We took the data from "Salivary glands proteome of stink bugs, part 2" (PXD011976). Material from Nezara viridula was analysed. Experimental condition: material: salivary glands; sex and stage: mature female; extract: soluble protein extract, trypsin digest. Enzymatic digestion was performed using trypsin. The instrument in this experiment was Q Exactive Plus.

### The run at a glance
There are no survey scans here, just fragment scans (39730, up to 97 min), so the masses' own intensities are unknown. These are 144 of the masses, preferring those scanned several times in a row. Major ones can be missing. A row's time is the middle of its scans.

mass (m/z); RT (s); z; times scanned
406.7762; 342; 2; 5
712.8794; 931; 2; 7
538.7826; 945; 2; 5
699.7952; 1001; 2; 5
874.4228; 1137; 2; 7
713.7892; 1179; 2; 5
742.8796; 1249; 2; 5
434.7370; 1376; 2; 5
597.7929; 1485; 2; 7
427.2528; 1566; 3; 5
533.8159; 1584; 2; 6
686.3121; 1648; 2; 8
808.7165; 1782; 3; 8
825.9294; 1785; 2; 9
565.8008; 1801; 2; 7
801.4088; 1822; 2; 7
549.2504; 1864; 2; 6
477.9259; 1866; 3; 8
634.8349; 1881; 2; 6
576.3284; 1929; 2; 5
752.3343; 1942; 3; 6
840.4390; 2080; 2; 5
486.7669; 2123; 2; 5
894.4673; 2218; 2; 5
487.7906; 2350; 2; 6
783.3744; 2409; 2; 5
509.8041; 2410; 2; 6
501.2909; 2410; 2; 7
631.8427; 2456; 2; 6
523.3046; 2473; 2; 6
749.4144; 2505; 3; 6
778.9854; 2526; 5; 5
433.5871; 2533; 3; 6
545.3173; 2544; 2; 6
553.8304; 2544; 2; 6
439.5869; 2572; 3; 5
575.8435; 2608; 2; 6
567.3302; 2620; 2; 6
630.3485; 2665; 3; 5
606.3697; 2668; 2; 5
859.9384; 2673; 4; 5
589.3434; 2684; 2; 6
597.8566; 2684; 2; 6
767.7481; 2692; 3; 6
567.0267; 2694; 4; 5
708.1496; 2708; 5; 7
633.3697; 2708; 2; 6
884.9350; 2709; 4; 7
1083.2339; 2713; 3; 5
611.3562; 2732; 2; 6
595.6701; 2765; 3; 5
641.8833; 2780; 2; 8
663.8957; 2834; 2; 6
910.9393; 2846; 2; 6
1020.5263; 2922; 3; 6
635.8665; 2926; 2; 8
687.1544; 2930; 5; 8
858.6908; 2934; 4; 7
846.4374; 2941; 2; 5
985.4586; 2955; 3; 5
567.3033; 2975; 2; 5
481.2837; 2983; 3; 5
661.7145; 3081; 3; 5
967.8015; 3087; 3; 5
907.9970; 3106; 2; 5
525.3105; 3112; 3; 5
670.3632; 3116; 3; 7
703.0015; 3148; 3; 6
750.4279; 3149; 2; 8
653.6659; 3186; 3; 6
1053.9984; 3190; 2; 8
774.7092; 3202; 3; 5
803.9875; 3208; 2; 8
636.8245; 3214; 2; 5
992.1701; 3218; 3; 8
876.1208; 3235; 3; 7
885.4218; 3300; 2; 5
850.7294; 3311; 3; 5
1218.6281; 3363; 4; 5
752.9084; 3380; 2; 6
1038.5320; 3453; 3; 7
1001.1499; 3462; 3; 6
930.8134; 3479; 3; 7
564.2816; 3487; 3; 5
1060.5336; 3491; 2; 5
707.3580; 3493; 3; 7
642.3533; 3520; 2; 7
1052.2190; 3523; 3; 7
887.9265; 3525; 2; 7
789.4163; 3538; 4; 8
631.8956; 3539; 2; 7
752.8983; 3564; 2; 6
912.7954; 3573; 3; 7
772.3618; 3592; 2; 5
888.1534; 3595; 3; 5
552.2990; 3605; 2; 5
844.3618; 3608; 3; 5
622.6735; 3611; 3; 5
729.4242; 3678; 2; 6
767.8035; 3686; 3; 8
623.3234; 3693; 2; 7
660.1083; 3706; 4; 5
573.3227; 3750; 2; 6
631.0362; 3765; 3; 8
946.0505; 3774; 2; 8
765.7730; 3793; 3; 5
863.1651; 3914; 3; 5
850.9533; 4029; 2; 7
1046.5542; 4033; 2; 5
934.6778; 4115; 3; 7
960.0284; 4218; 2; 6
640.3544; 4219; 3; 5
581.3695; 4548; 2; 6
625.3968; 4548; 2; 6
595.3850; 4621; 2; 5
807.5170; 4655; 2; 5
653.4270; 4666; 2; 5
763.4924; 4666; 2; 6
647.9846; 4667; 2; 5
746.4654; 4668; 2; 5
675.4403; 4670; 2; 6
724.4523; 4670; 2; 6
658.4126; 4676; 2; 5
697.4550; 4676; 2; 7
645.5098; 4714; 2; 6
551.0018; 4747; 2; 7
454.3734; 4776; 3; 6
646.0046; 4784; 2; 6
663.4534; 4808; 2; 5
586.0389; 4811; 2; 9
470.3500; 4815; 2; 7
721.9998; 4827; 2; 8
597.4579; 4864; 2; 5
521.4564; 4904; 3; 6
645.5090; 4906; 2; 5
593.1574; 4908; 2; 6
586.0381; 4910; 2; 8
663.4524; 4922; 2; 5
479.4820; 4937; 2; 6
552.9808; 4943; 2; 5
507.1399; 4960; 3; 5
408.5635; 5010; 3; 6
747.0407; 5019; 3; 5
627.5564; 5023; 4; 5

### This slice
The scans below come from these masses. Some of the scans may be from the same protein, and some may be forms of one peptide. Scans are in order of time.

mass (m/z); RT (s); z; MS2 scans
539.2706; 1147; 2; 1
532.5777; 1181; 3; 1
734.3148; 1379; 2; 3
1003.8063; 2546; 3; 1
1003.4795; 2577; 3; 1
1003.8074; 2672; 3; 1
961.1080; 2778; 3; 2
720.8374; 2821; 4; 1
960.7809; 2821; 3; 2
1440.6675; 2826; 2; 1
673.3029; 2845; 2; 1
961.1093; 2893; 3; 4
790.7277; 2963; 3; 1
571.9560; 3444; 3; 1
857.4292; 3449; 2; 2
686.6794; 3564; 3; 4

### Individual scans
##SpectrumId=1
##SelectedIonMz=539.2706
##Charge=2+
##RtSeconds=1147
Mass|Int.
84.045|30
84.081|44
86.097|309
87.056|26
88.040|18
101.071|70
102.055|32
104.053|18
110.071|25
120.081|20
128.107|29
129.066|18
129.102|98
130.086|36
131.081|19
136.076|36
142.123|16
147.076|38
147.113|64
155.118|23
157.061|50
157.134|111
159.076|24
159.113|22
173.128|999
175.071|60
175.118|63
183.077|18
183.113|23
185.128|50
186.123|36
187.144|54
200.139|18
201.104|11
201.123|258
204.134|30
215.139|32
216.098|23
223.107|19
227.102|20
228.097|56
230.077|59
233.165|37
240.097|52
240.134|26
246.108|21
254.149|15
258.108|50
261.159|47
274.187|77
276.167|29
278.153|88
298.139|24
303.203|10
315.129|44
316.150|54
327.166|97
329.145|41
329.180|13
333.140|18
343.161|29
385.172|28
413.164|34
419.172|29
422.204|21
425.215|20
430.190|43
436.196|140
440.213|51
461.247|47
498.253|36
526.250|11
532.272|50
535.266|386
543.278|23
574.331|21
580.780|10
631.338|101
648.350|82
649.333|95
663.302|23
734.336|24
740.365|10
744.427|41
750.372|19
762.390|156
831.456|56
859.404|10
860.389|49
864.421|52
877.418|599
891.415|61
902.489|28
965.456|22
Assignment: TVDNIVC(cam)TR 99%
Assignments:
173.13: a2
877.42: y7
535.27: y4
86.10: imm(L/I)
201.12: b2
762.39: y6
436.20: y3
648.35: y5
175.12: y1
230.08: int(DN)
316.15: b3
860.39: y7-NH3
430.19: b4
329.15: int(VDN)
413.16: b4-NH3
343.16: int(DNI)
276.17: y2
419.17: y3-NH3
87.06: imm(N)
298.14: b3-H2O
543.28: b5
183.11: b2-H2O
88.04: imm(D)
526.25: b5-NH3
859.40: y7-H2O

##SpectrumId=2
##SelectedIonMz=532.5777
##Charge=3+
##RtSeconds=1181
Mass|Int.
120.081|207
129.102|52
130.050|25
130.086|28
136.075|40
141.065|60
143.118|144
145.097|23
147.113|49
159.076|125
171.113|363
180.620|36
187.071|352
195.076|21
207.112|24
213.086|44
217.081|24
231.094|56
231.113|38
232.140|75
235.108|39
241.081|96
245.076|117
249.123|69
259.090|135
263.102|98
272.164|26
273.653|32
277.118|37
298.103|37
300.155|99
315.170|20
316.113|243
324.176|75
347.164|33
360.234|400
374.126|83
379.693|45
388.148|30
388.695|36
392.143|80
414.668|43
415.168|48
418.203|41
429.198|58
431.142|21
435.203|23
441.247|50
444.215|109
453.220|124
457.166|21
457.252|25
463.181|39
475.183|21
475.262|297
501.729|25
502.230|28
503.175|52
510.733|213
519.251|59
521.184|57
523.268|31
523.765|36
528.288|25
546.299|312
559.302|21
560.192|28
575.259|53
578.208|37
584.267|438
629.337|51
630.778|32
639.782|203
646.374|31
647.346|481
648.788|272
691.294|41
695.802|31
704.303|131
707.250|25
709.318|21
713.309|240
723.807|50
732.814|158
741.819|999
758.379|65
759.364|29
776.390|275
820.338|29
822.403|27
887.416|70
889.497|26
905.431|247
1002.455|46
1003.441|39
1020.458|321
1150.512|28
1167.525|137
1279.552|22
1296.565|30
Assignment: LGEEFDEETADGRK 99%
Assignments:
741.82: y13 2+
647.35: y6
584.27: y10 2+
360.23: y3
171.11: b2
187.07: int(GE)
1020.46: y9
546.30: y5
475.26: y4
776.39: y7
648.79: y11 2+
905.43: y8
316.11: int(GEE)
713.31: y12 2+
510.73: y9 2+
120.08: imm(F)
639.78: y11-H2O 2+
732.81: y13-H2O 2+
143.12: a2
1167.53: y10
259.09: int(EE)
704.30: y12-H2O 2+
159.08: int(GE-CO)
453.22: y8 2+
245.08: int(DE)
444.22: y8-H2O 2+
300.16: b3
263.10: int(FD)
241.08: int(EE-H2O)
392.14: int(EFD)
324.18: y6 2+
887.42: y8-H2O
249.12: int(EF-CO)
758.38: y7-H2O
429.20: b4
521.18: int(EEFD)
575.26: y10-H2O 2+
129.10: y1-H2O
629.34: y6-H2O
147.11: y1
1002.46: y9-H2O
379.69: y7-H2O 2+
691.29: b6
235.11: int(FD-CO)
463.18: int(GEEF)
277.12: int(EF)
298.10: int(GEE-H2O)
180.62: y3 2+
388.70: y7 2+
273.65: y5 2+
1296.57: y11
820.34: b7
759.36: y7-NH3
130.09: y1-NH3
502.23: y9-H2O 2+ iso1
272.16: a3
457.25: y4-H2O
501.73: y9-H2O 2+
528.29: y5-H2O
217.08: int(DE-CO)
1279.55: y11-NH3
315.17: y6-H2O 2+

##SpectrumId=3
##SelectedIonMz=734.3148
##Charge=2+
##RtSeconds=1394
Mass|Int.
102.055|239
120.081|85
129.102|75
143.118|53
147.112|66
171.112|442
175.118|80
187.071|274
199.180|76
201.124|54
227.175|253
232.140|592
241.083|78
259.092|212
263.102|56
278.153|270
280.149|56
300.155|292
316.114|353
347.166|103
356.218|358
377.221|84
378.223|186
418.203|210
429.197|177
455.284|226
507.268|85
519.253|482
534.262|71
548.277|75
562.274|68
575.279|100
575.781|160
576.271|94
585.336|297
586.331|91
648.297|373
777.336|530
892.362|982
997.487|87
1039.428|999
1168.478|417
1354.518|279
Compared with scan 2, the neutral mass is about 128.10 Da lighter. Shared peaks include scan 2's b2, b3 and b4. Shifted by that mass: that scan's y3 to 232.14 (y2 here), y4 to 347.17 (y3 here), y5 to 418.20 (y4 here), y6 to 519.25 (y5 here), y7 to 648.30 (y6 here).
Assignment: LGEEFDEETADGR 99%
Assignments:
1039.43: y9
892.36: y8
232.14: y2
777.34: y7
519.25: y5
171.11: b2
1168.48: y10
648.30: y6
316.11: int(GEE)
300.16: b3
1354.52: y12
187.07: int(GE)
102.06: imm(E)
259.09: int(EE)
418.20: y4
429.20: b4
347.17: y3
576.27: b5
120.08: imm(F)
175.12: y1
241.08: int(EE-H2O)
263.10: int(FD)
143.12: a2

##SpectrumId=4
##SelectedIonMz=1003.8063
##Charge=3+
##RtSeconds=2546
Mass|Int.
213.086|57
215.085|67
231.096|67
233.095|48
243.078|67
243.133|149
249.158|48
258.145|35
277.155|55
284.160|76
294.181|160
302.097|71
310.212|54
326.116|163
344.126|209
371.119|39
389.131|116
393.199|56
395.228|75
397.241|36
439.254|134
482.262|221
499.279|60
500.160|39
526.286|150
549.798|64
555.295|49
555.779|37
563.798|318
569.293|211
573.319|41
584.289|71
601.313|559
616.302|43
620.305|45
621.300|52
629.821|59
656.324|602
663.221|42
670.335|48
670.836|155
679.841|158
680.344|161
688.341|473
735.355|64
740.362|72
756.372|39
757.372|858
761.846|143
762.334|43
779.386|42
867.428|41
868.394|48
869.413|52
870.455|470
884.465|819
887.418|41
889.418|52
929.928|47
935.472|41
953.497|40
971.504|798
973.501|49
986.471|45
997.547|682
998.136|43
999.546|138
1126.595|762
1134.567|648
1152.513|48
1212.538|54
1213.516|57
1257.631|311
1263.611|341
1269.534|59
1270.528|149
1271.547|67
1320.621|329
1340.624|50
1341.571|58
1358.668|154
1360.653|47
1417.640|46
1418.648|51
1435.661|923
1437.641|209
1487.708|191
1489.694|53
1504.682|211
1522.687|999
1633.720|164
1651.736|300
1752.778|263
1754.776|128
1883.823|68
Assignment: KMGNAVSPVIEMTESN(deam)GEYTLTSSSTFK 99%
Assignments:
1522.69: y14
1435.66: y13
757.37: y7
884.47: b9
971.50: y9
1126.60: b11
997.55: b10
1134.57: y10
656.32: y6
601.31: b6
688.34: b7
870.46: y8
1263.61: y11
1320.62: y12
563.80: b11 2+
1257.63: b12
1651.74: y15
1752.78: y16
482.26: y4
569.29: y5
1504.68: y14-H2O
1487.71: b14
1633.72: y15-H2O
680.34: b13 2+ iso1
294.18: y2
679.84: b13 2+
670.84: b13-H2O 2+
1358.67: b13
243.13: int(IE)
761.85: y14 2+
439.25: int(PVIE)
389.13: int(ESN(deam)G)
284.16: int(VSP)
395.23: y3
302.10: int(N(deam)GE)
584.29: b6-NH3
1883.82: y17
215.09: int(MT-H2O)
231.10: int(TE)
735.36: b14-H2O 2+
499.28: b10 2+
213.09: int(TE-H2O)
393.20: b8 2+
277.16: y2-NH3
1212.54: b23-NH3 2+
310.21: int(PVI)
1418.65: y13-H2O iso1
670.34: b7-H2O
233.10: int(MT)
1417.64: y13-H2O
998.14: precursor-NH3 3+
867.43: b9-NH3
573.32: a6
953.50: y9-H2O
397.24: int(SPVI)
258.15: int(AVS)

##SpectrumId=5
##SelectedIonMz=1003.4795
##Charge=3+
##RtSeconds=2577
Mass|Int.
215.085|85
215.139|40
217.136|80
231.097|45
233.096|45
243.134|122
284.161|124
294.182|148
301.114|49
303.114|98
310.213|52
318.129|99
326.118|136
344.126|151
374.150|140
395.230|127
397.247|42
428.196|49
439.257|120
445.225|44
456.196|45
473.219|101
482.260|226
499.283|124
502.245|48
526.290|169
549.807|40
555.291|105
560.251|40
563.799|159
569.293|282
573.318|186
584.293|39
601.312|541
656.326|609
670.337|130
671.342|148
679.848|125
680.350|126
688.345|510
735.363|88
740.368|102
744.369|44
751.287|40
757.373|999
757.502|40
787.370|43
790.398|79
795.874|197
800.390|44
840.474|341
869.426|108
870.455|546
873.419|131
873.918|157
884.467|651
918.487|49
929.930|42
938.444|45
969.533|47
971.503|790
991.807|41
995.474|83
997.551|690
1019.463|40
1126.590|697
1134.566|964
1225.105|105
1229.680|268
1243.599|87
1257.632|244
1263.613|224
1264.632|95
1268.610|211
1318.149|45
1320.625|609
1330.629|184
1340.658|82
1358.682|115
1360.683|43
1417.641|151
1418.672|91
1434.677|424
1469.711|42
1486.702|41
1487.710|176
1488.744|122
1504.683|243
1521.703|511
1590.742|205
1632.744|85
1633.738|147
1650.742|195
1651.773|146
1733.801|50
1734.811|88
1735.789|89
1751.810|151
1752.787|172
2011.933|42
Compared with scan 4, the neutral mass is about 0.98 Da lighter. Recurring here: that scan's y5, y6, y7, y8, y9, y10, y11 and y12. Moved by the same mass: scan 4's y13 to 1434.68, y14 to 1521.70, y15 to 1650.74, y16 to 1751.81.
Assignment: KMGNAVSPVIEMTESNGEYTLTSSSTFK 99%
Assignments:
757.37: y7
1134.57: y10
971.50: y9
1126.59: b11
997.55: b10
884.47: b9
656.33: y6
1320.63: y12
870.46: y8
601.31: b6
1521.70: y14
688.35: b7
1434.68: y13
569.29: y5
1257.63: b12
1504.68: y14-NH3
482.26: y4
1263.61: y11
1650.74: y15
573.32: a6
1487.71: b14
563.80: b11 2+
873.92: b17 2+ iso1
1751.81: y16
1417.64: y13-NH3
671.34: int(PVIEMT)
294.18: y2
1633.74: y15-NH3
374.15: int(MGNA)
873.42: b17 2+
670.34: b7-H2O
395.23: y3
680.35: b13 2+ iso1
679.85: b13 2+
499.28: b10 2+
284.16: int(VSP)
243.13: int(IE)
439.26: int(PVIE)
1358.68: b13
555.29: b11-NH3 2+
318.13: int(TES)
303.11: int(MGN)
735.36: b14-H2O 2+
1734.81: y16-H2O iso1
1632.74: y15-H2O
215.09: int(MT-H2O)
1340.66: b13-H2O
310.21: int(PVI)
1733.80: y16-H2O
301.11: int(NGE)
502.25: b5
233.10: int(MT)
231.10: int(TE)
744.37: b14 2+
1469.71: b14-H2O
397.25: int(SPVI)
1019.46: b19 2+
215.14: int(TL)
584.29: b6-NH3

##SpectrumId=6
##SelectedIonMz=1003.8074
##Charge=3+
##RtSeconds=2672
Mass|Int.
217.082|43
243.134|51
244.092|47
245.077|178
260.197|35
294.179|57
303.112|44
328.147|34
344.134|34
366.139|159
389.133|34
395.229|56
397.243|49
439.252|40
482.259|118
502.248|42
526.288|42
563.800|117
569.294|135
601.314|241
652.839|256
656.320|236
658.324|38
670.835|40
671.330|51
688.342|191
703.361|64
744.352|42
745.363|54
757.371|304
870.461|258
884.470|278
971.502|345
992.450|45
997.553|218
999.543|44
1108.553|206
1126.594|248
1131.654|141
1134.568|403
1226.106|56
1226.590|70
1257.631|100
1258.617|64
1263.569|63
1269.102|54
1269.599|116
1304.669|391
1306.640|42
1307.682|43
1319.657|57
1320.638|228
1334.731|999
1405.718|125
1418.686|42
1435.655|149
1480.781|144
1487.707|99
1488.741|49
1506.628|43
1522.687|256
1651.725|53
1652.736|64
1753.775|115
Same precursor as scan 4, but 2 min later. The peaks in common include that scan's y7, y8, y9, y10, y12, y13, y14 and y15.
Assignment: KMGNAVSPVIEMTESN(deam)GEYTLTSSSTFK 90%
Assignments:
1134.57: y10
971.50: y9
757.37: y7
884.47: b9
870.46: y8
1522.69: y14
1126.59: b11
601.31: b6
656.32: y6
1320.64: y12
997.55: b10
688.34: b7
1435.66: y13
569.29: y5
482.26: y4
563.80: b11 2+
1257.63: b12
1487.71: b14
1652.74: y15 iso1
294.18: y2
395.23: y3
1651.73: y15
671.33: b7-NH3
243.13: int(IE)
397.24: int(SPVI)
303.11: int(MGN)
217.08: int(ES)
502.25: b5
744.35: b14 2+
439.25: int(PVIE)
670.84: b13-H2O 2+
389.13: int(ESN(deam)G)

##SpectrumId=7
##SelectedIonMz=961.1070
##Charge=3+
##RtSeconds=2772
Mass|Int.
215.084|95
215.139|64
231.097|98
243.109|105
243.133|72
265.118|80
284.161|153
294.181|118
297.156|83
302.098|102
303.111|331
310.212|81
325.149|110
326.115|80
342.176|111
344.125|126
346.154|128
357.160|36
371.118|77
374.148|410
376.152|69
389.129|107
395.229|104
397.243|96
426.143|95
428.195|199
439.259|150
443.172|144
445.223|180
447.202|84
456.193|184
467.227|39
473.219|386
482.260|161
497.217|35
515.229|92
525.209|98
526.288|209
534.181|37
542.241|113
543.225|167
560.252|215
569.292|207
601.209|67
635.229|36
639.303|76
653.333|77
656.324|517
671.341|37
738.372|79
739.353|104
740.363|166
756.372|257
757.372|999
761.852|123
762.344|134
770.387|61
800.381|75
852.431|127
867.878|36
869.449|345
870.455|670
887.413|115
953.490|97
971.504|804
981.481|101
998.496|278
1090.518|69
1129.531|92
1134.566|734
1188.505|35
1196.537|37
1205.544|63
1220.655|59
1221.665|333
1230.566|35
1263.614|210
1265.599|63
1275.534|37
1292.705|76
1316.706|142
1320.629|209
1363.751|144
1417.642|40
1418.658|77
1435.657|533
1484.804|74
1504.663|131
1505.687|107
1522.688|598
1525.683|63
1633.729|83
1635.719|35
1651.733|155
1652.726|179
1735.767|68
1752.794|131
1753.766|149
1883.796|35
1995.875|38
Against scan 4, this peptide measures about 128.10 Da lighter. The peaks in common include that scan's y10, y11, y12, y13, y14, y14 2+, y15 and y16. Shifted by that mass: scan 4's b6 to 473.22 (b5 here), b7 to 560.25 (b6 here), b9 to 756.37 (b8 here), b10 to 869.45 (b9 here), b11 to 998.50 (b10 here).
Assignment: MGNAVSPVIEMTESN(deam)GEYTLTSSSTFK 99%
Assignments:
757.37: y7
971.50: y9
1134.57: y10
870.46: y8
1522.69: y14
1435.66: y13
656.32: y6
374.15: b4
473.22: b5
869.45: b9
303.11: b3
998.50: b10
756.37: b8
560.25: b6
1263.61: y11
1320.63: y12
569.29: y5
456.19: b5-NH3
445.22: a5
1652.73: y15 iso1
543.23: b6-NH3
482.26: y4
1651.73: y15
284.16: int(VSP)
1752.79: y16
346.15: a4
852.43: b9-NH3
761.85: y14 2+
294.18: y2
542.24: b6-H2O
342.18: int(GNAV)
389.13: int(ESN(deam)G)
243.11: int(GNA)
395.23: y3
302.10: int(N(deam)GE)
231.10: int(TE)
953.49: y9-H2O
397.24: int(SPVI)
1129.53: b11
1633.73: y15-H2O
310.21: int(PVI)
265.12: int(YT)
243.13: int(IE)
1735.77: y16-NH3
215.14: int(TL)
1417.64: y13-H2O
1196.54: y22-NH3 2+
671.34: int(PVIEMT)

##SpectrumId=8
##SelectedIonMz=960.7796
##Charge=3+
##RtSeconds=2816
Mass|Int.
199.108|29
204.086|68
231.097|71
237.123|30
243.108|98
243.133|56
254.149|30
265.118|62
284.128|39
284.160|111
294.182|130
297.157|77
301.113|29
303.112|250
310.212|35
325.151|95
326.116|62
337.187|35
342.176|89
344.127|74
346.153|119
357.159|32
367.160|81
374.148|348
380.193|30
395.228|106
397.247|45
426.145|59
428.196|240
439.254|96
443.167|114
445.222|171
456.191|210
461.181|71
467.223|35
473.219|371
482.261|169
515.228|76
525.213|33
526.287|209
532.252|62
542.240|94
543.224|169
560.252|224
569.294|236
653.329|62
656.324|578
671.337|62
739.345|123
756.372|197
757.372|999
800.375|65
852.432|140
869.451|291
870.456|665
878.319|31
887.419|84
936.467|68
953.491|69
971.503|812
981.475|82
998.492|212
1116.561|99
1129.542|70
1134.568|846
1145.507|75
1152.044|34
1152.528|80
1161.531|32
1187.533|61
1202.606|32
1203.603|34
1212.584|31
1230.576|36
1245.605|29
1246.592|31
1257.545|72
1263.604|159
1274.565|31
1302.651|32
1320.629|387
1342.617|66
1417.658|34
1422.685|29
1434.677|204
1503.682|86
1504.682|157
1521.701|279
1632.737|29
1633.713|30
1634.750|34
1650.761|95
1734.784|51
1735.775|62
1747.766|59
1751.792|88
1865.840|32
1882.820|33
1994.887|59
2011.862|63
Against scan 7, this peptide measures about 0.98 Da lighter. Recurring here: scan 7's y5, y6, y7, y8, y9, y10, y11 and y12. Moved by the same mass: that scan's y13 to 1434.68, y14 to 1521.70, y15 to 1650.76, y16 to 1751.79.
Assignment: MGNAVSPVIEMTESNGEYTLTSSSTFK 99%
Assignments:
757.37: y7
1134.57: y10
971.50: y9
870.46: y8
656.32: y6
1320.63: y12
473.22: b5
374.15: b4
869.45: b9
1521.70: y14
303.11: b3
569.29: y5
560.25: b6
998.49: b10
456.19: b5-NH3
1434.68: y13
756.37: b8
445.22: a5
543.22: b6-NH3
482.26: y4
1263.60: y11
1504.68: y14-NH3
852.43: b9-NH3
294.18: y2
739.35: b8-NH3
346.15: a4
284.16: int(VSP)
395.23: y3
1116.56: y10-H2O
243.11: int(GNA)
439.25: int(PVIE)
1650.76: y15
542.24: b6-H2O
342.18: int(GNAV)
1751.79: y16
1503.68: y14-H2O
981.48: b10-NH3
1152.53: y21-NH3 2+
231.10: int(TE)
1129.54: b11
953.49: y9-H2O
1342.62: b13-NH3
2011.86: y18
265.12: int(YT)
532.25: a6
1735.78: y16-NH3 iso1
243.13: int(IE)
1734.78: y16-NH3
397.25: int(SPVI)
1230.58: b12
310.21: int(PVI)
1152.04: y21-H2O 2+
1417.66: y13-NH3
1882.82: y17
1865.84: y17-NH3
1212.58: b12-H2O
1246.59: y11-NH3
237.12: int(YT-CO)
1633.71: y15-NH3
1632.74: y15-H2O
301.11: int(NGE)
1245.61: y11-H2O

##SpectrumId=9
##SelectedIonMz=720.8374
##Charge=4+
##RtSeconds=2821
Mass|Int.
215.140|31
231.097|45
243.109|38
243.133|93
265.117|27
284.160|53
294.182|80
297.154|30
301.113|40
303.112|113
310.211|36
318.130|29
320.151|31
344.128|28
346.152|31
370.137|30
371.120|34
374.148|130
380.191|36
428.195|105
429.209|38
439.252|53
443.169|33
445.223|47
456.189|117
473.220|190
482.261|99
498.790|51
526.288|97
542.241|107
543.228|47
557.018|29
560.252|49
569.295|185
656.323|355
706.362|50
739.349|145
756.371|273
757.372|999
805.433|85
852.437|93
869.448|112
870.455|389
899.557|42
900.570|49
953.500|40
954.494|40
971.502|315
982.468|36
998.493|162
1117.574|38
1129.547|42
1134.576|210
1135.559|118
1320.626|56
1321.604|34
Same neutral mass as scan 8, in a different charge state and at about the same time. The peaks in common include that scan's y4, y5, y6, y7, y8, y9, y10 and y12.
Assignment: MGNAVSPVIEMTESNGEYTLTSSSTFK 99%
Assignments:
757.37: y7
870.46: y8
656.32: y6
971.50: y9
756.37: b8
1134.58: y10
473.22: b5
569.30: y5
998.49: b10
739.35: b8-NH3
374.15: b4
456.19: b5-NH3
303.11: b3
869.45: b9
542.24: b6-H2O
482.26: y4
243.13: int(IE)
852.44: b9-NH3
294.18: y2
1320.63: y12
284.16: int(VSP)
439.25: int(PVIE)
560.25: b6
543.23: b6-NH3
445.22: a5
231.10: int(TE)
1129.55: b11
954.49: y9-NH3
301.11: int(NGE)
953.50: y9-H2O
243.11: int(GNA)
310.21: int(PVI)
320.15: y6-NH3 2+
215.14: int(TL)
346.15: a4
318.13: int(TES)
265.12: int(YT)

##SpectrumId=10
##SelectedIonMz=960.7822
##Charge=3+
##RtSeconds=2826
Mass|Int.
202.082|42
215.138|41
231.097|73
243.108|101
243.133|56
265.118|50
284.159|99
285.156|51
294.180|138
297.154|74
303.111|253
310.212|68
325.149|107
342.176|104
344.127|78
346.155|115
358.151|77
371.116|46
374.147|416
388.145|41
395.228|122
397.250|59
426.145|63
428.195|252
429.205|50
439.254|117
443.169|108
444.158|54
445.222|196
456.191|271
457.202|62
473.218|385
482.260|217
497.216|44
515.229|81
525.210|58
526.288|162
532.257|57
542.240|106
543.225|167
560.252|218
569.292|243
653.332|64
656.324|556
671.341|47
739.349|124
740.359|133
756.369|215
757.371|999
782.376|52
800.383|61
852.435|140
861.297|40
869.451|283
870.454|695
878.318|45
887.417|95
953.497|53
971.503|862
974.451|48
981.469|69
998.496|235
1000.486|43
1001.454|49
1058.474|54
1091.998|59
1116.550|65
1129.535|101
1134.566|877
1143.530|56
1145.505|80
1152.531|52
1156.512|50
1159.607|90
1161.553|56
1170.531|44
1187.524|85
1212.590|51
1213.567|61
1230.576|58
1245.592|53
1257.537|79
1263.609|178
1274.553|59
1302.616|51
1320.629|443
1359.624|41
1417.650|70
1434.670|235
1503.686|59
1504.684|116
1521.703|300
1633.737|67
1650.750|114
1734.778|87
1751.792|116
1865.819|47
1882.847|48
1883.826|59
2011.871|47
Same neutral mass as scan 9, in a different charge state and at about the same time. Shared peaks include scan 9's y4, y5, y6, y7, y8, y9, y10 and y12.
Assignment: MGNAVSPVIEMTESNGEYTLTSSSTFK 99%
Assignments:
757.37: y7
1134.57: y10
971.50: y9
870.45: y8
656.32: y6
1320.63: y12
374.15: b4
473.22: b5
1521.70: y14
869.45: b9
456.19: b5-NH3
303.11: b3
569.29: y5
1434.67: y13
998.50: b10
560.25: b6
482.26: y4
756.37: b8
445.22: a5
1263.61: y11
543.23: b6-NH3
294.18: y2
739.35: b8-NH3
395.23: y3
439.25: int(PVIE)
1504.68: y14-NH3
1751.79: y16
346.16: a4
1650.75: y15
542.24: b6-H2O
342.18: int(GNAV)
1129.54: b11
243.11: int(GNA)
284.16: int(VSP)
1734.78: y16-NH3
231.10: int(TE)
1417.65: y13-NH3
981.47: b10-NH3
310.21: int(PVI)
1116.55: y10-H2O
1213.57: b12-NH3
1503.69: y14-H2O
1230.58: b12
532.26: a6
243.13: int(IE)
953.50: y9-H2O
1245.59: y11-H2O
1152.53: y21-NH3 2+
285.16: int(NAV)
1302.62: y12-H2O
265.12: int(YT)
1882.85: y17
2011.87: y18
1865.82: y17-NH3
671.34: int(PVIEMT)
202.08: int(SN)
1359.62: b13
388.15: int(ESNG)
215.14: int(TL)

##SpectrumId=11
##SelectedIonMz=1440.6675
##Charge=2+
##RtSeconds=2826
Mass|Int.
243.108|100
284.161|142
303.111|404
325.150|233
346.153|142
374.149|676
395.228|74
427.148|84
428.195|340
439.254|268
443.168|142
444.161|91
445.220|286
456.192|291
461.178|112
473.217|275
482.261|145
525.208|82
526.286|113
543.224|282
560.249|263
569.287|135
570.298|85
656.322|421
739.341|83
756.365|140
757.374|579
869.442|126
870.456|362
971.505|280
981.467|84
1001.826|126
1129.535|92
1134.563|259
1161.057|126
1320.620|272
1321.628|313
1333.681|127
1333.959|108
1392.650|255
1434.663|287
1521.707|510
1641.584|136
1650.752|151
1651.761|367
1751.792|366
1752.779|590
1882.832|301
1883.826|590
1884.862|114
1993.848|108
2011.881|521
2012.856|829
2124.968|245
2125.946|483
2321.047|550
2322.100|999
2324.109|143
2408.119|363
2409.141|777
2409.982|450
Same neutral mass as scan 9, at another charge and at about the same time. The peaks in common include that scan's y4, y5, y6, y7, y8, y9, y10 and y12.
Assignment: MGNAVSPVIEMTESNGEYTLTSSSTFK 99%
Assignments:
2409.14: y22 iso1
374.15: b4
1883.83: y17 iso1
757.37: y7
2321.05: y21
2011.88: y18
1521.71: y14
656.32: y6
303.11: b3
1751.79: y16
2408.12: y22
870.46: y8
1321.63: y12 iso1
1882.83: y17
456.19: b5-NH3
1434.66: y13
445.22: a5
543.22: b6-NH3
971.51: y9
473.22: b5
1320.62: y12
439.25: int(PVIE)
560.25: b6
1134.56: y10
2124.97: y19
1650.75: y15
482.26: y4
346.15: a4
284.16: int(VSP)
756.37: b8
569.29: y5
1161.06: y21 2+
869.44: b9
1993.85: b19-NH3
243.11: int(GNA)
1129.54: b11
570.30: int(PVIEM)
981.47: b10-NH3
739.34: b8-NH3
395.23: y3

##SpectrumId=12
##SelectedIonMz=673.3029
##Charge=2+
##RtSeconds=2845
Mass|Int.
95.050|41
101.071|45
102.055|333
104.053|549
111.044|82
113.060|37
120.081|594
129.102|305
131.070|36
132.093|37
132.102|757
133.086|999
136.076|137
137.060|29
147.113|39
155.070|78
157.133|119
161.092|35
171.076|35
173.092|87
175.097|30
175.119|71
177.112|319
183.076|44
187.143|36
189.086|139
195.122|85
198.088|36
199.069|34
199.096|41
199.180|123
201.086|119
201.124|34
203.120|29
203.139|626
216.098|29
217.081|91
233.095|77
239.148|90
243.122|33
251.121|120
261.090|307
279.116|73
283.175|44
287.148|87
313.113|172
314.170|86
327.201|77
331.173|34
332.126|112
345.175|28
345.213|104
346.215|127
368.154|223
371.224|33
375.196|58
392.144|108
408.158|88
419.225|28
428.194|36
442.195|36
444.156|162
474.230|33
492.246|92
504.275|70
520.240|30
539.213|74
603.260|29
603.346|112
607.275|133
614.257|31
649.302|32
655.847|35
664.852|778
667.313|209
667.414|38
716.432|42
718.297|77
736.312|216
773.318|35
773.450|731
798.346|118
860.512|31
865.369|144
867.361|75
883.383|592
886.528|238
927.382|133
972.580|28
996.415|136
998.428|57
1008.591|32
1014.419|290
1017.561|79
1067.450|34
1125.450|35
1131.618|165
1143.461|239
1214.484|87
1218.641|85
Assignment: SEKFDEFMEAL 99%
Assignments:
132.10: y1
203.14: y2
120.08: imm(F)
883.38: b7
104.05: imm(M)
102.06: imm(E)
1014.42: b8
1143.46: b9
736.31: b6
865.37: b7-H2O
189.09: a2
996.42: b8-H2O
607.28: b5
332.13: int(MEA)
392.14: int(FDE)
492.25: b4
217.08: b2
408.16: int(EFM)
314.17: y3-H2O
718.30: b6-H2O
539.21: int(FDEF)
442.20: b7 2+
1125.45: b9-H2O
199.07: b2-H2O
474.23: b4-H2O
520.24: int(EKFD)
345.18: b3

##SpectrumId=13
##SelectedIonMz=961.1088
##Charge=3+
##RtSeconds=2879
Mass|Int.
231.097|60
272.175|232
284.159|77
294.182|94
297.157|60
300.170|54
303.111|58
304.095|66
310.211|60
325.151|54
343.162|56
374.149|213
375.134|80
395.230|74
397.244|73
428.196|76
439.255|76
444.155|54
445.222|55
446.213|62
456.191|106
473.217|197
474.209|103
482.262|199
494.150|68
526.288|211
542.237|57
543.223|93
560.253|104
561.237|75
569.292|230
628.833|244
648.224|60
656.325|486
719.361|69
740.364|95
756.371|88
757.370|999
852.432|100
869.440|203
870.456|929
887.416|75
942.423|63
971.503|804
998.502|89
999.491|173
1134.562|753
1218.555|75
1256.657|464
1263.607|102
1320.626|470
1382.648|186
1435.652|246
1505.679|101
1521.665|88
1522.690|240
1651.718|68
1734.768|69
Same precursor as scan 7, but 2 min later. Shared peaks include that scan's y8, y9, y10, y11, y12, y13, y14 and y15.
Assignment: MGNAVSPVIEMTESN(deam)GEYTLTSSSTFK 99%
Assignments:
757.37: y7
870.46: y8
971.50: y9
1134.56: y10
656.33: y6
1320.63: y12
1435.65: y13
1522.69: y14
569.29: y5
374.15: b4
869.44: b9
482.26: y4
473.22: b5
456.19: b5-NH3
560.25: b6
1263.61: y11
1505.68: y14-NH3
852.43: b9-NH3
294.18: y2
543.22: b6-NH3
998.50: b10
756.37: b8
284.16: int(VSP)
439.26: int(PVIE)
395.23: y3
397.24: int(SPVI)
1734.77: y16-H2O
1651.72: y15
942.42: y17 2+
231.10: int(TE)
310.21: int(PVI)
303.11: b3
542.24: b6-H2O
445.22: a5

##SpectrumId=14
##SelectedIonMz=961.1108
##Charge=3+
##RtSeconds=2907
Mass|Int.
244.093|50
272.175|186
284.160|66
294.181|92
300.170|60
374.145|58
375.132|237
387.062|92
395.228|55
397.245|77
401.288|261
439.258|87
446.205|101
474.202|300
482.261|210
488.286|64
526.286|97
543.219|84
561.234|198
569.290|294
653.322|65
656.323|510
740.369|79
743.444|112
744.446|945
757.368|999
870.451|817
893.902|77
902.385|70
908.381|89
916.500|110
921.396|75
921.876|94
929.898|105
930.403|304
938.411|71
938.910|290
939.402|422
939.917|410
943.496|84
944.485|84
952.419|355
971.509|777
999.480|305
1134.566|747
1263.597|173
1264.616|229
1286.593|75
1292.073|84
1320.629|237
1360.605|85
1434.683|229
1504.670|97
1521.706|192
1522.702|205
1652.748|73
Same precursor as scan 13 and at about the same time. A modification may sit on another residue here, which would move the fragments between the two sites. Recurring here: scan 13's y3, y4, y5, y6, y9, y10, y11 and y12.
Assignment: MGN(deam)AVSPVIEMTESNGEYTLTSSSTFK 90%
Assignments:
971.51: y9
1134.57: y10
656.32: y6
999.48: b10
474.20: b5
569.29: y5
375.13: b4
1320.63: y12
1434.68: y13
482.26: y4
1522.70: y14 iso1
561.23: b6
1521.71: y14
1263.60: y11
446.21: a5
1504.67: y14-NH3
294.18: y2
1360.61: b13
543.22: b6-H2O
397.25: int(SPVI)
284.16: int(VSP)
395.23: y3
244.09: int(GN(deam)A)

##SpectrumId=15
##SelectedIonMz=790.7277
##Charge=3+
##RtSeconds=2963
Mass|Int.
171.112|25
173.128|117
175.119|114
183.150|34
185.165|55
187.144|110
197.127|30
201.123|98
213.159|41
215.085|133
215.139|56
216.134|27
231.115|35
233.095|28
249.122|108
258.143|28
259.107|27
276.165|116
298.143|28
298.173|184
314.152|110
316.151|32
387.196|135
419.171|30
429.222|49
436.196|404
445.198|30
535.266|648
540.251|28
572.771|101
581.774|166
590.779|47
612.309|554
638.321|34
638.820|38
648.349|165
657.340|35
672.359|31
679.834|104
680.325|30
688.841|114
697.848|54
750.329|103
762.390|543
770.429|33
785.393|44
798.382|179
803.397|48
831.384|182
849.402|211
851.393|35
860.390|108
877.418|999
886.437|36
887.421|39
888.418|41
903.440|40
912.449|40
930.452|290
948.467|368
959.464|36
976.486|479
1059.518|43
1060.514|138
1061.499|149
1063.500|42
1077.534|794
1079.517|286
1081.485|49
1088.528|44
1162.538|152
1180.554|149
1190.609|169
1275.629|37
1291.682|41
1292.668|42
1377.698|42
Compared with scan 1, the neutral mass is about 1292.63 Da heavier. The peaks in common include that scan's y1, y2, y3, y4, y5, y6 and y7.
Assignment: EFSKEEVVMTLTVDNIVC(cam)TR 99%
Assignments:
877.42: y7
1077.53: y9
535.27: y4
762.39: y6
976.49: y8
436.20: y3
948.47: b8
930.45: b8-H2O
849.40: b7
831.38: b7-H2O
1190.61: y10
581.77: b10-H2O 2+
648.35: y5
1162.54: b10-H2O
1061.50: b9-H2O
1180.55: b10
1060.51: y9-NH3
215.09: int(MT-H2O)
173.13: int(TV-CO)
276.17: y2
688.84: b12-H2O 2+
175.12: y1
187.14: int(TL-CO)
249.12: a2
860.39: y7-NH3
750.33: b6
201.12: int(TV)
215.14: int(TL)
185.17: int(IV-CO)
697.85: b12 2+
590.78: b10 2+
1059.52: y9-H2O
213.16: int(IV)
638.82: b11-H2O 2+ iso1
1275.63: b11-H2O
959.46: y8-NH3
231.12: int(VM)
638.32: b11-H2O 2+
316.15: int(TVD)
197.13: int(TL-H2O)
419.17: y3-NH3
540.25: b9 2+
233.10: int(MT)
258.14: int(KE)
216.13: int(SK)
259.11: b2-H2O

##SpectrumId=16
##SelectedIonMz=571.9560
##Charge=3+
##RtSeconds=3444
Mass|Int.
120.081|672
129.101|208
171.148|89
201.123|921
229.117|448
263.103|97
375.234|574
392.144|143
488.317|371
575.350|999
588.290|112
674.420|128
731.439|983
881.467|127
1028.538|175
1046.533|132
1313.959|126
Assignment: FDEFMEALGVSLVTR 99%
Assignments:
575.35: y5
731.44: y7
201.12: int(SL)
120.08: imm(F)
375.23: y3
488.32: y4
392.14: b3
674.42: y6
263.10: b2

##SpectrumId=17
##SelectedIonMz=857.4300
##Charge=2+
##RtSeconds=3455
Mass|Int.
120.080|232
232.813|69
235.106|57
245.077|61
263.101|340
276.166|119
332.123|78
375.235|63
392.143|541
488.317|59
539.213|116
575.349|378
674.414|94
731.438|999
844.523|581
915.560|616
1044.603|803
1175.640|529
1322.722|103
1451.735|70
The same neutral mass as scan 16, at another charge and at about the same time. The peaks in common include scan 16's b2, b3, y3, y4, y5, y6 and y7.
Assignment: FDEFMEALGVSLVTR 99%
Assignments:
731.44: y7
1044.60: y10
915.56: y9
844.52: y8
392.14: b3
1175.64: y11
575.35: y5
263.10: b2
120.08: imm(F)
276.17: y2
539.21: b4
1322.72: y12
674.41: y6
1451.74: y13
375.24: y3
245.08: int(DE)
488.32: y4
235.11: a2

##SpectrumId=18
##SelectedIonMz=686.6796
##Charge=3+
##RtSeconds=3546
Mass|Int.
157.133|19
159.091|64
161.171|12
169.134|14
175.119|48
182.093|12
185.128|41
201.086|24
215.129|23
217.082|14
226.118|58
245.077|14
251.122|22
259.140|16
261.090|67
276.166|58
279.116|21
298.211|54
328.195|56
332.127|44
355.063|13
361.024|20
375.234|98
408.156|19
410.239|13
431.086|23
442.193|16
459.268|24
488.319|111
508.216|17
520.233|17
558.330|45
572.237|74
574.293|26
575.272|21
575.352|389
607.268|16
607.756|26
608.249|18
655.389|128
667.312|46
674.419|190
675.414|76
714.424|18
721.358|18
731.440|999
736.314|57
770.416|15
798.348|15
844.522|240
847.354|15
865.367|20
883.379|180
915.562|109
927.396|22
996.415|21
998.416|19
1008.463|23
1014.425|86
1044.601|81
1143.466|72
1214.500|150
Compared with scan 16, this peptide measures about 344.17 Da heavier. Recurring here: scan 16's y3, y4, y5, y6 and y7. Moved by the same mass: that scan's b2 to 607.27 (b5 here), b3 to 736.31 (b6 here).
Assignment: SEKFDEFMEALGVSLVTR 99%
Assignments:
731.44: y7
575.35: y5
844.52: y8
674.42: y6
883.38: b7
1214.50: b10
488.32: y4
915.56: y9
375.23: y3
1014.43: b8
1044.60: y10
572.24: b9 2+
1143.47: b9
261.09: int(ME)
276.17: y2
736.31: b6
175.12: y1
558.33: y5-NH3
332.13: int(MEA)
185.13: int(AL)
607.76: b10 2+
201.09: int(EA)
251.12: int(FM-CO)
279.12: int(FM)
996.42: b8-H2O
865.37: b7-H2O
408.16: int(EFM)
157.13: int(AL-CO)
442.19: b7 2+
259.14: y2-NH3
607.27: b5
245.08: int(DE)
217.08: b2

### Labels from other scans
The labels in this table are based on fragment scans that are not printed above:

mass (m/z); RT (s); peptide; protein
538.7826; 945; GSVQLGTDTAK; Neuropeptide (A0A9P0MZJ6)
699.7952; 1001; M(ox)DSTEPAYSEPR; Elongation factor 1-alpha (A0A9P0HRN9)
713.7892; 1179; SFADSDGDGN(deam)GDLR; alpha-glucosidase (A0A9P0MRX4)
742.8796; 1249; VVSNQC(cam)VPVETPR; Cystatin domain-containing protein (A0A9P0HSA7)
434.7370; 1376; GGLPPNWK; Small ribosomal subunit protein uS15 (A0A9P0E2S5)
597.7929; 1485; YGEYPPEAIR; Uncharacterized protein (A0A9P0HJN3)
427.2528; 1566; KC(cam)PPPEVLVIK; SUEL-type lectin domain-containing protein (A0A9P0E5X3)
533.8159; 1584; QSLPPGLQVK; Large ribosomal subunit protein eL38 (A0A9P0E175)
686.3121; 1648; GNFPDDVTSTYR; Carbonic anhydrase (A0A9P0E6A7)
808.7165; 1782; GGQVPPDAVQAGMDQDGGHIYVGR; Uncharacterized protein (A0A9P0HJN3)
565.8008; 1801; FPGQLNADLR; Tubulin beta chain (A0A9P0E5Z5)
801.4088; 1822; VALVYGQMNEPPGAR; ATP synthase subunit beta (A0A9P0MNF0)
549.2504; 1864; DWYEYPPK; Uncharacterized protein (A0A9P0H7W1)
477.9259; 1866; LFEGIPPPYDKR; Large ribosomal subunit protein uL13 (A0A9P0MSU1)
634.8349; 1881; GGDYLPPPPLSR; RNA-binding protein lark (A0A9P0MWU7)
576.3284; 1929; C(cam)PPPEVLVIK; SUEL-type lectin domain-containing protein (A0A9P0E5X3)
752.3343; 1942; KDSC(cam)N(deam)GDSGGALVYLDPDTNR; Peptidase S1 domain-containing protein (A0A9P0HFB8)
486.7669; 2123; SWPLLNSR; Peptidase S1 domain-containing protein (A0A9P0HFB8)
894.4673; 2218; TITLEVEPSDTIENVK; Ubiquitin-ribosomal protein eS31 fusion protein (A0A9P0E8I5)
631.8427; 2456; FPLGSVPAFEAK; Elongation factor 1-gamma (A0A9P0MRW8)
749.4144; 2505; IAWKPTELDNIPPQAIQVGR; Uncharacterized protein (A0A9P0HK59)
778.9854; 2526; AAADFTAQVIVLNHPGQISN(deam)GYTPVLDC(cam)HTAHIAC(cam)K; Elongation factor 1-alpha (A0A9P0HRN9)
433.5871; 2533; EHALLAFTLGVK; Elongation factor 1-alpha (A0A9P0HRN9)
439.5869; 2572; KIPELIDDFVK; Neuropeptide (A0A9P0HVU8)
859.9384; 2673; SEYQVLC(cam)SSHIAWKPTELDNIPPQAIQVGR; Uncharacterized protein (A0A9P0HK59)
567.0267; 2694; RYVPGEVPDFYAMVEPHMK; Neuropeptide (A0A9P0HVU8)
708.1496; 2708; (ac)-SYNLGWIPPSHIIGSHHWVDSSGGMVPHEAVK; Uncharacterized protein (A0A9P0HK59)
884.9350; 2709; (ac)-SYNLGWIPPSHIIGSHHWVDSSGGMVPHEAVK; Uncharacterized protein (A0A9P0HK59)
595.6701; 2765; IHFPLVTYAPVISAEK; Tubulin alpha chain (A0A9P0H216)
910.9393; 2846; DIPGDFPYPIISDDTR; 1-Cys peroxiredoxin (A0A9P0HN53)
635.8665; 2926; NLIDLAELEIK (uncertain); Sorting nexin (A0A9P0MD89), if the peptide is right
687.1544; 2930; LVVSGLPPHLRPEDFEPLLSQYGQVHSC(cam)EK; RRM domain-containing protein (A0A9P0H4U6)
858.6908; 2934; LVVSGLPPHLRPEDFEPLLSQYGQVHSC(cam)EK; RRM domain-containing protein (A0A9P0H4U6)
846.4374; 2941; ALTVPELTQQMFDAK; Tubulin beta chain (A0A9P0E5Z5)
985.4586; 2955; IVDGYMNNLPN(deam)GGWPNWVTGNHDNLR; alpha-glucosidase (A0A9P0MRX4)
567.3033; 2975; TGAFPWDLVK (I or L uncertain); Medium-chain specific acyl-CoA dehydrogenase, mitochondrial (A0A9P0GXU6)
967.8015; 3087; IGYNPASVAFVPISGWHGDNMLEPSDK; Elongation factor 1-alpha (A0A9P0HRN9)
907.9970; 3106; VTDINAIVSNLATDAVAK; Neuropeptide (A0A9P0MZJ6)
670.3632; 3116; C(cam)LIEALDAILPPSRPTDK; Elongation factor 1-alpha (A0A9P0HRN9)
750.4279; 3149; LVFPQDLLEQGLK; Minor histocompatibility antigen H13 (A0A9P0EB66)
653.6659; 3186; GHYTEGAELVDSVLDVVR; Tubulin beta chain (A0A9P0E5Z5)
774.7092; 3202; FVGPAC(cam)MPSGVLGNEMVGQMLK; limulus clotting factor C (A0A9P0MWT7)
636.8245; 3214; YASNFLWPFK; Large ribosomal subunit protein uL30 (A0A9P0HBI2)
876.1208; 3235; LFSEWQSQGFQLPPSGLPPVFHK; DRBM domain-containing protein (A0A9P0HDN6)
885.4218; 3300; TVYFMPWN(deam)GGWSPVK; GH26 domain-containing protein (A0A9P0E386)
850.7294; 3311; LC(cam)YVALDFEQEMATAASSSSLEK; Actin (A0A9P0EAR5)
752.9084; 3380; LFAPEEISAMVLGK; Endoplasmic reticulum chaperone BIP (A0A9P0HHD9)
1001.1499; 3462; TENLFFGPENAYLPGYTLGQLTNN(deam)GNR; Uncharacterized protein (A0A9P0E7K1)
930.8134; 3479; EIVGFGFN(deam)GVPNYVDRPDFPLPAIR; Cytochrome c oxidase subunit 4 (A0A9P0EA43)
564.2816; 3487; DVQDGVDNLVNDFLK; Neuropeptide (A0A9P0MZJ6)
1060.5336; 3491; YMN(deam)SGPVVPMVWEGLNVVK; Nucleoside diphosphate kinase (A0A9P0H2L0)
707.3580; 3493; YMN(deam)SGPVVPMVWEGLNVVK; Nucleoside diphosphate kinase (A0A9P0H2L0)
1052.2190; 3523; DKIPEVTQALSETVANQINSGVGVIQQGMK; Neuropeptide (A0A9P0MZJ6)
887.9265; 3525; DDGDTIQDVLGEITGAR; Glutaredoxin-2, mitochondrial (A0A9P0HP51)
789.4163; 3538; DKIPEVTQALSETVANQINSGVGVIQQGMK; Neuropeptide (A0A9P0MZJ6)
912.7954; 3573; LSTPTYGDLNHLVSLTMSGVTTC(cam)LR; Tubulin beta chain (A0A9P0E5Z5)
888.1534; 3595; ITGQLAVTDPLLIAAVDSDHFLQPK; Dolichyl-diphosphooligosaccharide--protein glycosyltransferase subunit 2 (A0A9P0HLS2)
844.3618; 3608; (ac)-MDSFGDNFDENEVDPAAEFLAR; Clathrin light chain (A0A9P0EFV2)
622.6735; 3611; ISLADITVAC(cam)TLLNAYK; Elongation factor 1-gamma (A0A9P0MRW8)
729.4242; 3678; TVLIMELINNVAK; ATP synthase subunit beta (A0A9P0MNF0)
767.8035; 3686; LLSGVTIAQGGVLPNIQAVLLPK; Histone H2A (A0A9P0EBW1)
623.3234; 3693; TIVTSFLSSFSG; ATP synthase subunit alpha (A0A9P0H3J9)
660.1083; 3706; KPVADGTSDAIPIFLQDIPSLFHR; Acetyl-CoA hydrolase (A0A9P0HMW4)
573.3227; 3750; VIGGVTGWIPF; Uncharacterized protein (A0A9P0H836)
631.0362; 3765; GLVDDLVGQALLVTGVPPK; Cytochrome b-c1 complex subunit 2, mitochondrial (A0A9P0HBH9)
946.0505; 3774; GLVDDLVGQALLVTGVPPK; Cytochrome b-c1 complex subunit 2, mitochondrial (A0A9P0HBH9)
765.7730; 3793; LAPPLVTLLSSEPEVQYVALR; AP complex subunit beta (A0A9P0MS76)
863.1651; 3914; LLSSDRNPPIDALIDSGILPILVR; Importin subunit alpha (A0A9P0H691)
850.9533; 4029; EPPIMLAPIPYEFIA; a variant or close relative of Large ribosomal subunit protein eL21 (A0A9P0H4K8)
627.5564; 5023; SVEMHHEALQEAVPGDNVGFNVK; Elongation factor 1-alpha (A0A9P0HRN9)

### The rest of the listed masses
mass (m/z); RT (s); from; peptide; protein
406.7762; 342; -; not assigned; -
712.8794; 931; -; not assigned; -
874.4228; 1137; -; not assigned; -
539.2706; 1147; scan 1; TVDNIVC(cam)TR; Fatty acid-binding protein, muscle (A0A9P0MVU7)
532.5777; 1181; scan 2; LGEEFDEETADGRK; Fatty acid-binding protein, muscle (A0A9P0MVU7)
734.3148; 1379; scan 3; LGEEFDEETADGR; Fatty acid-binding protein, muscle (A0A9P0MVU7)
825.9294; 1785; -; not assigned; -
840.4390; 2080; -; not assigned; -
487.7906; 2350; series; likely a PEG-type polymer or detergent, one of a series 44.026 Da apart in neutral mass; -
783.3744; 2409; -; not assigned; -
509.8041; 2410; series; likely a PEG-type polymer or detergent, one of a series 44.026 Da apart in neutral mass; -
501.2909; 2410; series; likely a PEG-type polymer or detergent, one of a series 44.026 Da apart in neutral mass; -
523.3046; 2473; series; likely a PEG-type polymer or detergent, one of a series 44.026 Da apart in neutral mass; -
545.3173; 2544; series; likely a PEG-type polymer or detergent, one of a series 44.026 Da apart in neutral mass; -
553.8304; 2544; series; likely a PEG-type polymer or detergent, one of a series 44.026 Da apart in neutral mass; -
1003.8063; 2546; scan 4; KMGNAVSPVIEMTESN(deam)GEYTLTSSSTFK; Fatty acid-binding protein, muscle (A0A9P0MVU7)
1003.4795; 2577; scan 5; KMGNAVSPVIEMTESNGEYTLTSSSTFK; Fatty acid-binding protein, muscle (A0A9P0MVU7)
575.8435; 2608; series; likely a PEG-type polymer or detergent, one of a series 44.026 Da apart in neutral mass; -
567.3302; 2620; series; likely a PEG-type polymer or detergent, one of a series 44.026 Da apart in neutral mass; -
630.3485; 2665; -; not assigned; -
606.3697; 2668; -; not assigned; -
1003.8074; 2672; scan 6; KMGNAVSPVIEMTESN(deam)GEYTLTSSSTFK; Fatty acid-binding protein, muscle (A0A9P0MVU7)
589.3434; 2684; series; likely a PEG-type polymer or detergent, one of a series 44.026 Da apart in neutral mass; -
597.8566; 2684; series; likely a PEG-type polymer or detergent, one of a series 44.026 Da apart in neutral mass; -
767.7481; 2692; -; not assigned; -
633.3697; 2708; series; likely a PEG-type polymer or detergent, one of a series 44.026 Da apart in neutral mass; -
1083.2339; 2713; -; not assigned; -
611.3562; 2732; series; likely a PEG-type polymer or detergent, one of a series 44.026 Da apart in neutral mass; -
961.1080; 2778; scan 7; MGNAVSPVIEMTESN(deam)GEYTLTSSSTFK; Fatty acid-binding protein, muscle (A0A9P0MVU7)
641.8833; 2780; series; likely a PEG-type polymer or detergent, one of a series 44.026 Da apart in neutral mass; -
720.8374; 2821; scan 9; MGNAVSPVIEMTESNGEYTLTSSSTFK; Fatty acid-binding protein, muscle (A0A9P0MVU7)
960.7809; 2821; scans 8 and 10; MGNAVSPVIEMTESNGEYTLTSSSTFK; Fatty acid-binding protein, muscle (A0A9P0MVU7)
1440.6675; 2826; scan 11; MGNAVSPVIEMTESNGEYTLTSSSTFK; Fatty acid-binding protein, muscle (A0A9P0MVU7)
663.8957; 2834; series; likely a PEG-type polymer or detergent, one of a series 44.026 Da apart in neutral mass; -
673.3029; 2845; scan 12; SEKFDEFMEAL; Fatty acid-binding protein, muscle (A0A9P0MVU7)
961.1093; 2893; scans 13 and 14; MGNAVSPVIEMTESN(deam)GEYTLTSSSTFK; Fatty acid-binding protein, muscle (A0A9P0MVU7)
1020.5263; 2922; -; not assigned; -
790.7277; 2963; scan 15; EFSKEEVVMTLTVDNIVC(cam)TR; Fatty acid-binding protein, muscle (A0A9P0MVU7)
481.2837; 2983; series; likely a PEG-type polymer or detergent, one of a series 44.026 Da apart in neutral mass; -
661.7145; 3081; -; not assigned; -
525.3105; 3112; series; likely a PEG-type polymer or detergent, one of a series 44.026 Da apart in neutral mass; -
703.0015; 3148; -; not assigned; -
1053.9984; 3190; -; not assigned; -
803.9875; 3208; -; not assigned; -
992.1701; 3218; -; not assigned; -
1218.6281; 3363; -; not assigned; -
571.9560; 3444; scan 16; FDEFMEALGVSLVTR; Fatty acid-binding protein, muscle (A0A9P0MVU7)
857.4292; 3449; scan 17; FDEFMEALGVSLVTR; Fatty acid-binding protein, muscle (A0A9P0MVU7)
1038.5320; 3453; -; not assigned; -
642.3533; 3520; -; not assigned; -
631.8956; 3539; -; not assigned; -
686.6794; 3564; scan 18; SEKFDEFMEALGVSLVTR; Fatty acid-binding protein, muscle (A0A9P0MVU7)
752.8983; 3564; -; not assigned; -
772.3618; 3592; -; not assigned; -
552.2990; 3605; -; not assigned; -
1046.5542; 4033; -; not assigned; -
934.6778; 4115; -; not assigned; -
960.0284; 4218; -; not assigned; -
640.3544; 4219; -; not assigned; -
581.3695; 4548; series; likely a PEG-type polymer or detergent, one of a series 44.026 Da apart in neutral mass; -
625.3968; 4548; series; likely a PEG-type polymer or detergent, one of a series 44.026 Da apart in neutral mass; -
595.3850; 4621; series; likely a PEG-type polymer or detergent, one of a series 44.026 Da apart in neutral mass; -
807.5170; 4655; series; likely a PEG-type polymer or detergent, one of a series 44.026 Da apart in neutral mass; -
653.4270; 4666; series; likely a PEG-type polymer or detergent, one of a series 44.026 Da apart in neutral mass; -
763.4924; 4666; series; likely a PEG-type polymer or detergent, one of a series 44.026 Da apart in neutral mass; -
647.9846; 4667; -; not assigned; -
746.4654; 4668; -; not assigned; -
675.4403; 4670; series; likely a PEG-type polymer or detergent, one of a series 44.026 Da apart in neutral mass; -
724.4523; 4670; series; likely a PEG-type polymer or detergent, one of a series 44.026 Da apart in neutral mass; -
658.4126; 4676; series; likely a PEG-type polymer or detergent, one of a series 44.026 Da apart in neutral mass; -
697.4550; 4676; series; likely a PEG-type polymer or detergent, one of a series 44.026 Da apart in neutral mass; -
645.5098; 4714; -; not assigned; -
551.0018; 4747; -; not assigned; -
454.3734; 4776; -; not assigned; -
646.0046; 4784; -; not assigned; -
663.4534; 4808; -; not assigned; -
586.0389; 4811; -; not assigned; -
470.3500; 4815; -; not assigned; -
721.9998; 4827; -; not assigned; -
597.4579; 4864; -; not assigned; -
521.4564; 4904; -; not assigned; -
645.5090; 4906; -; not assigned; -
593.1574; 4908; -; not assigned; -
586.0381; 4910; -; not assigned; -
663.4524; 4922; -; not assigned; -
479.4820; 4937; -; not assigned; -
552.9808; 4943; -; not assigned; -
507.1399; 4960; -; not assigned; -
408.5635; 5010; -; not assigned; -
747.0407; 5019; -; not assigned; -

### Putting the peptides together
- Scans 1, 2, 3, 4, 5, 6, 7, 8, 9, 10, 11, 12, 13, 14, 15, 16, 17 and 18: 9 peptides of Fatty acid-binding protein, muscle (NEZAVI_LOCUS14213, A0A9P0MVU7). These scans cover residues 16-61, 69-82 and 110-129 of its 135 residues.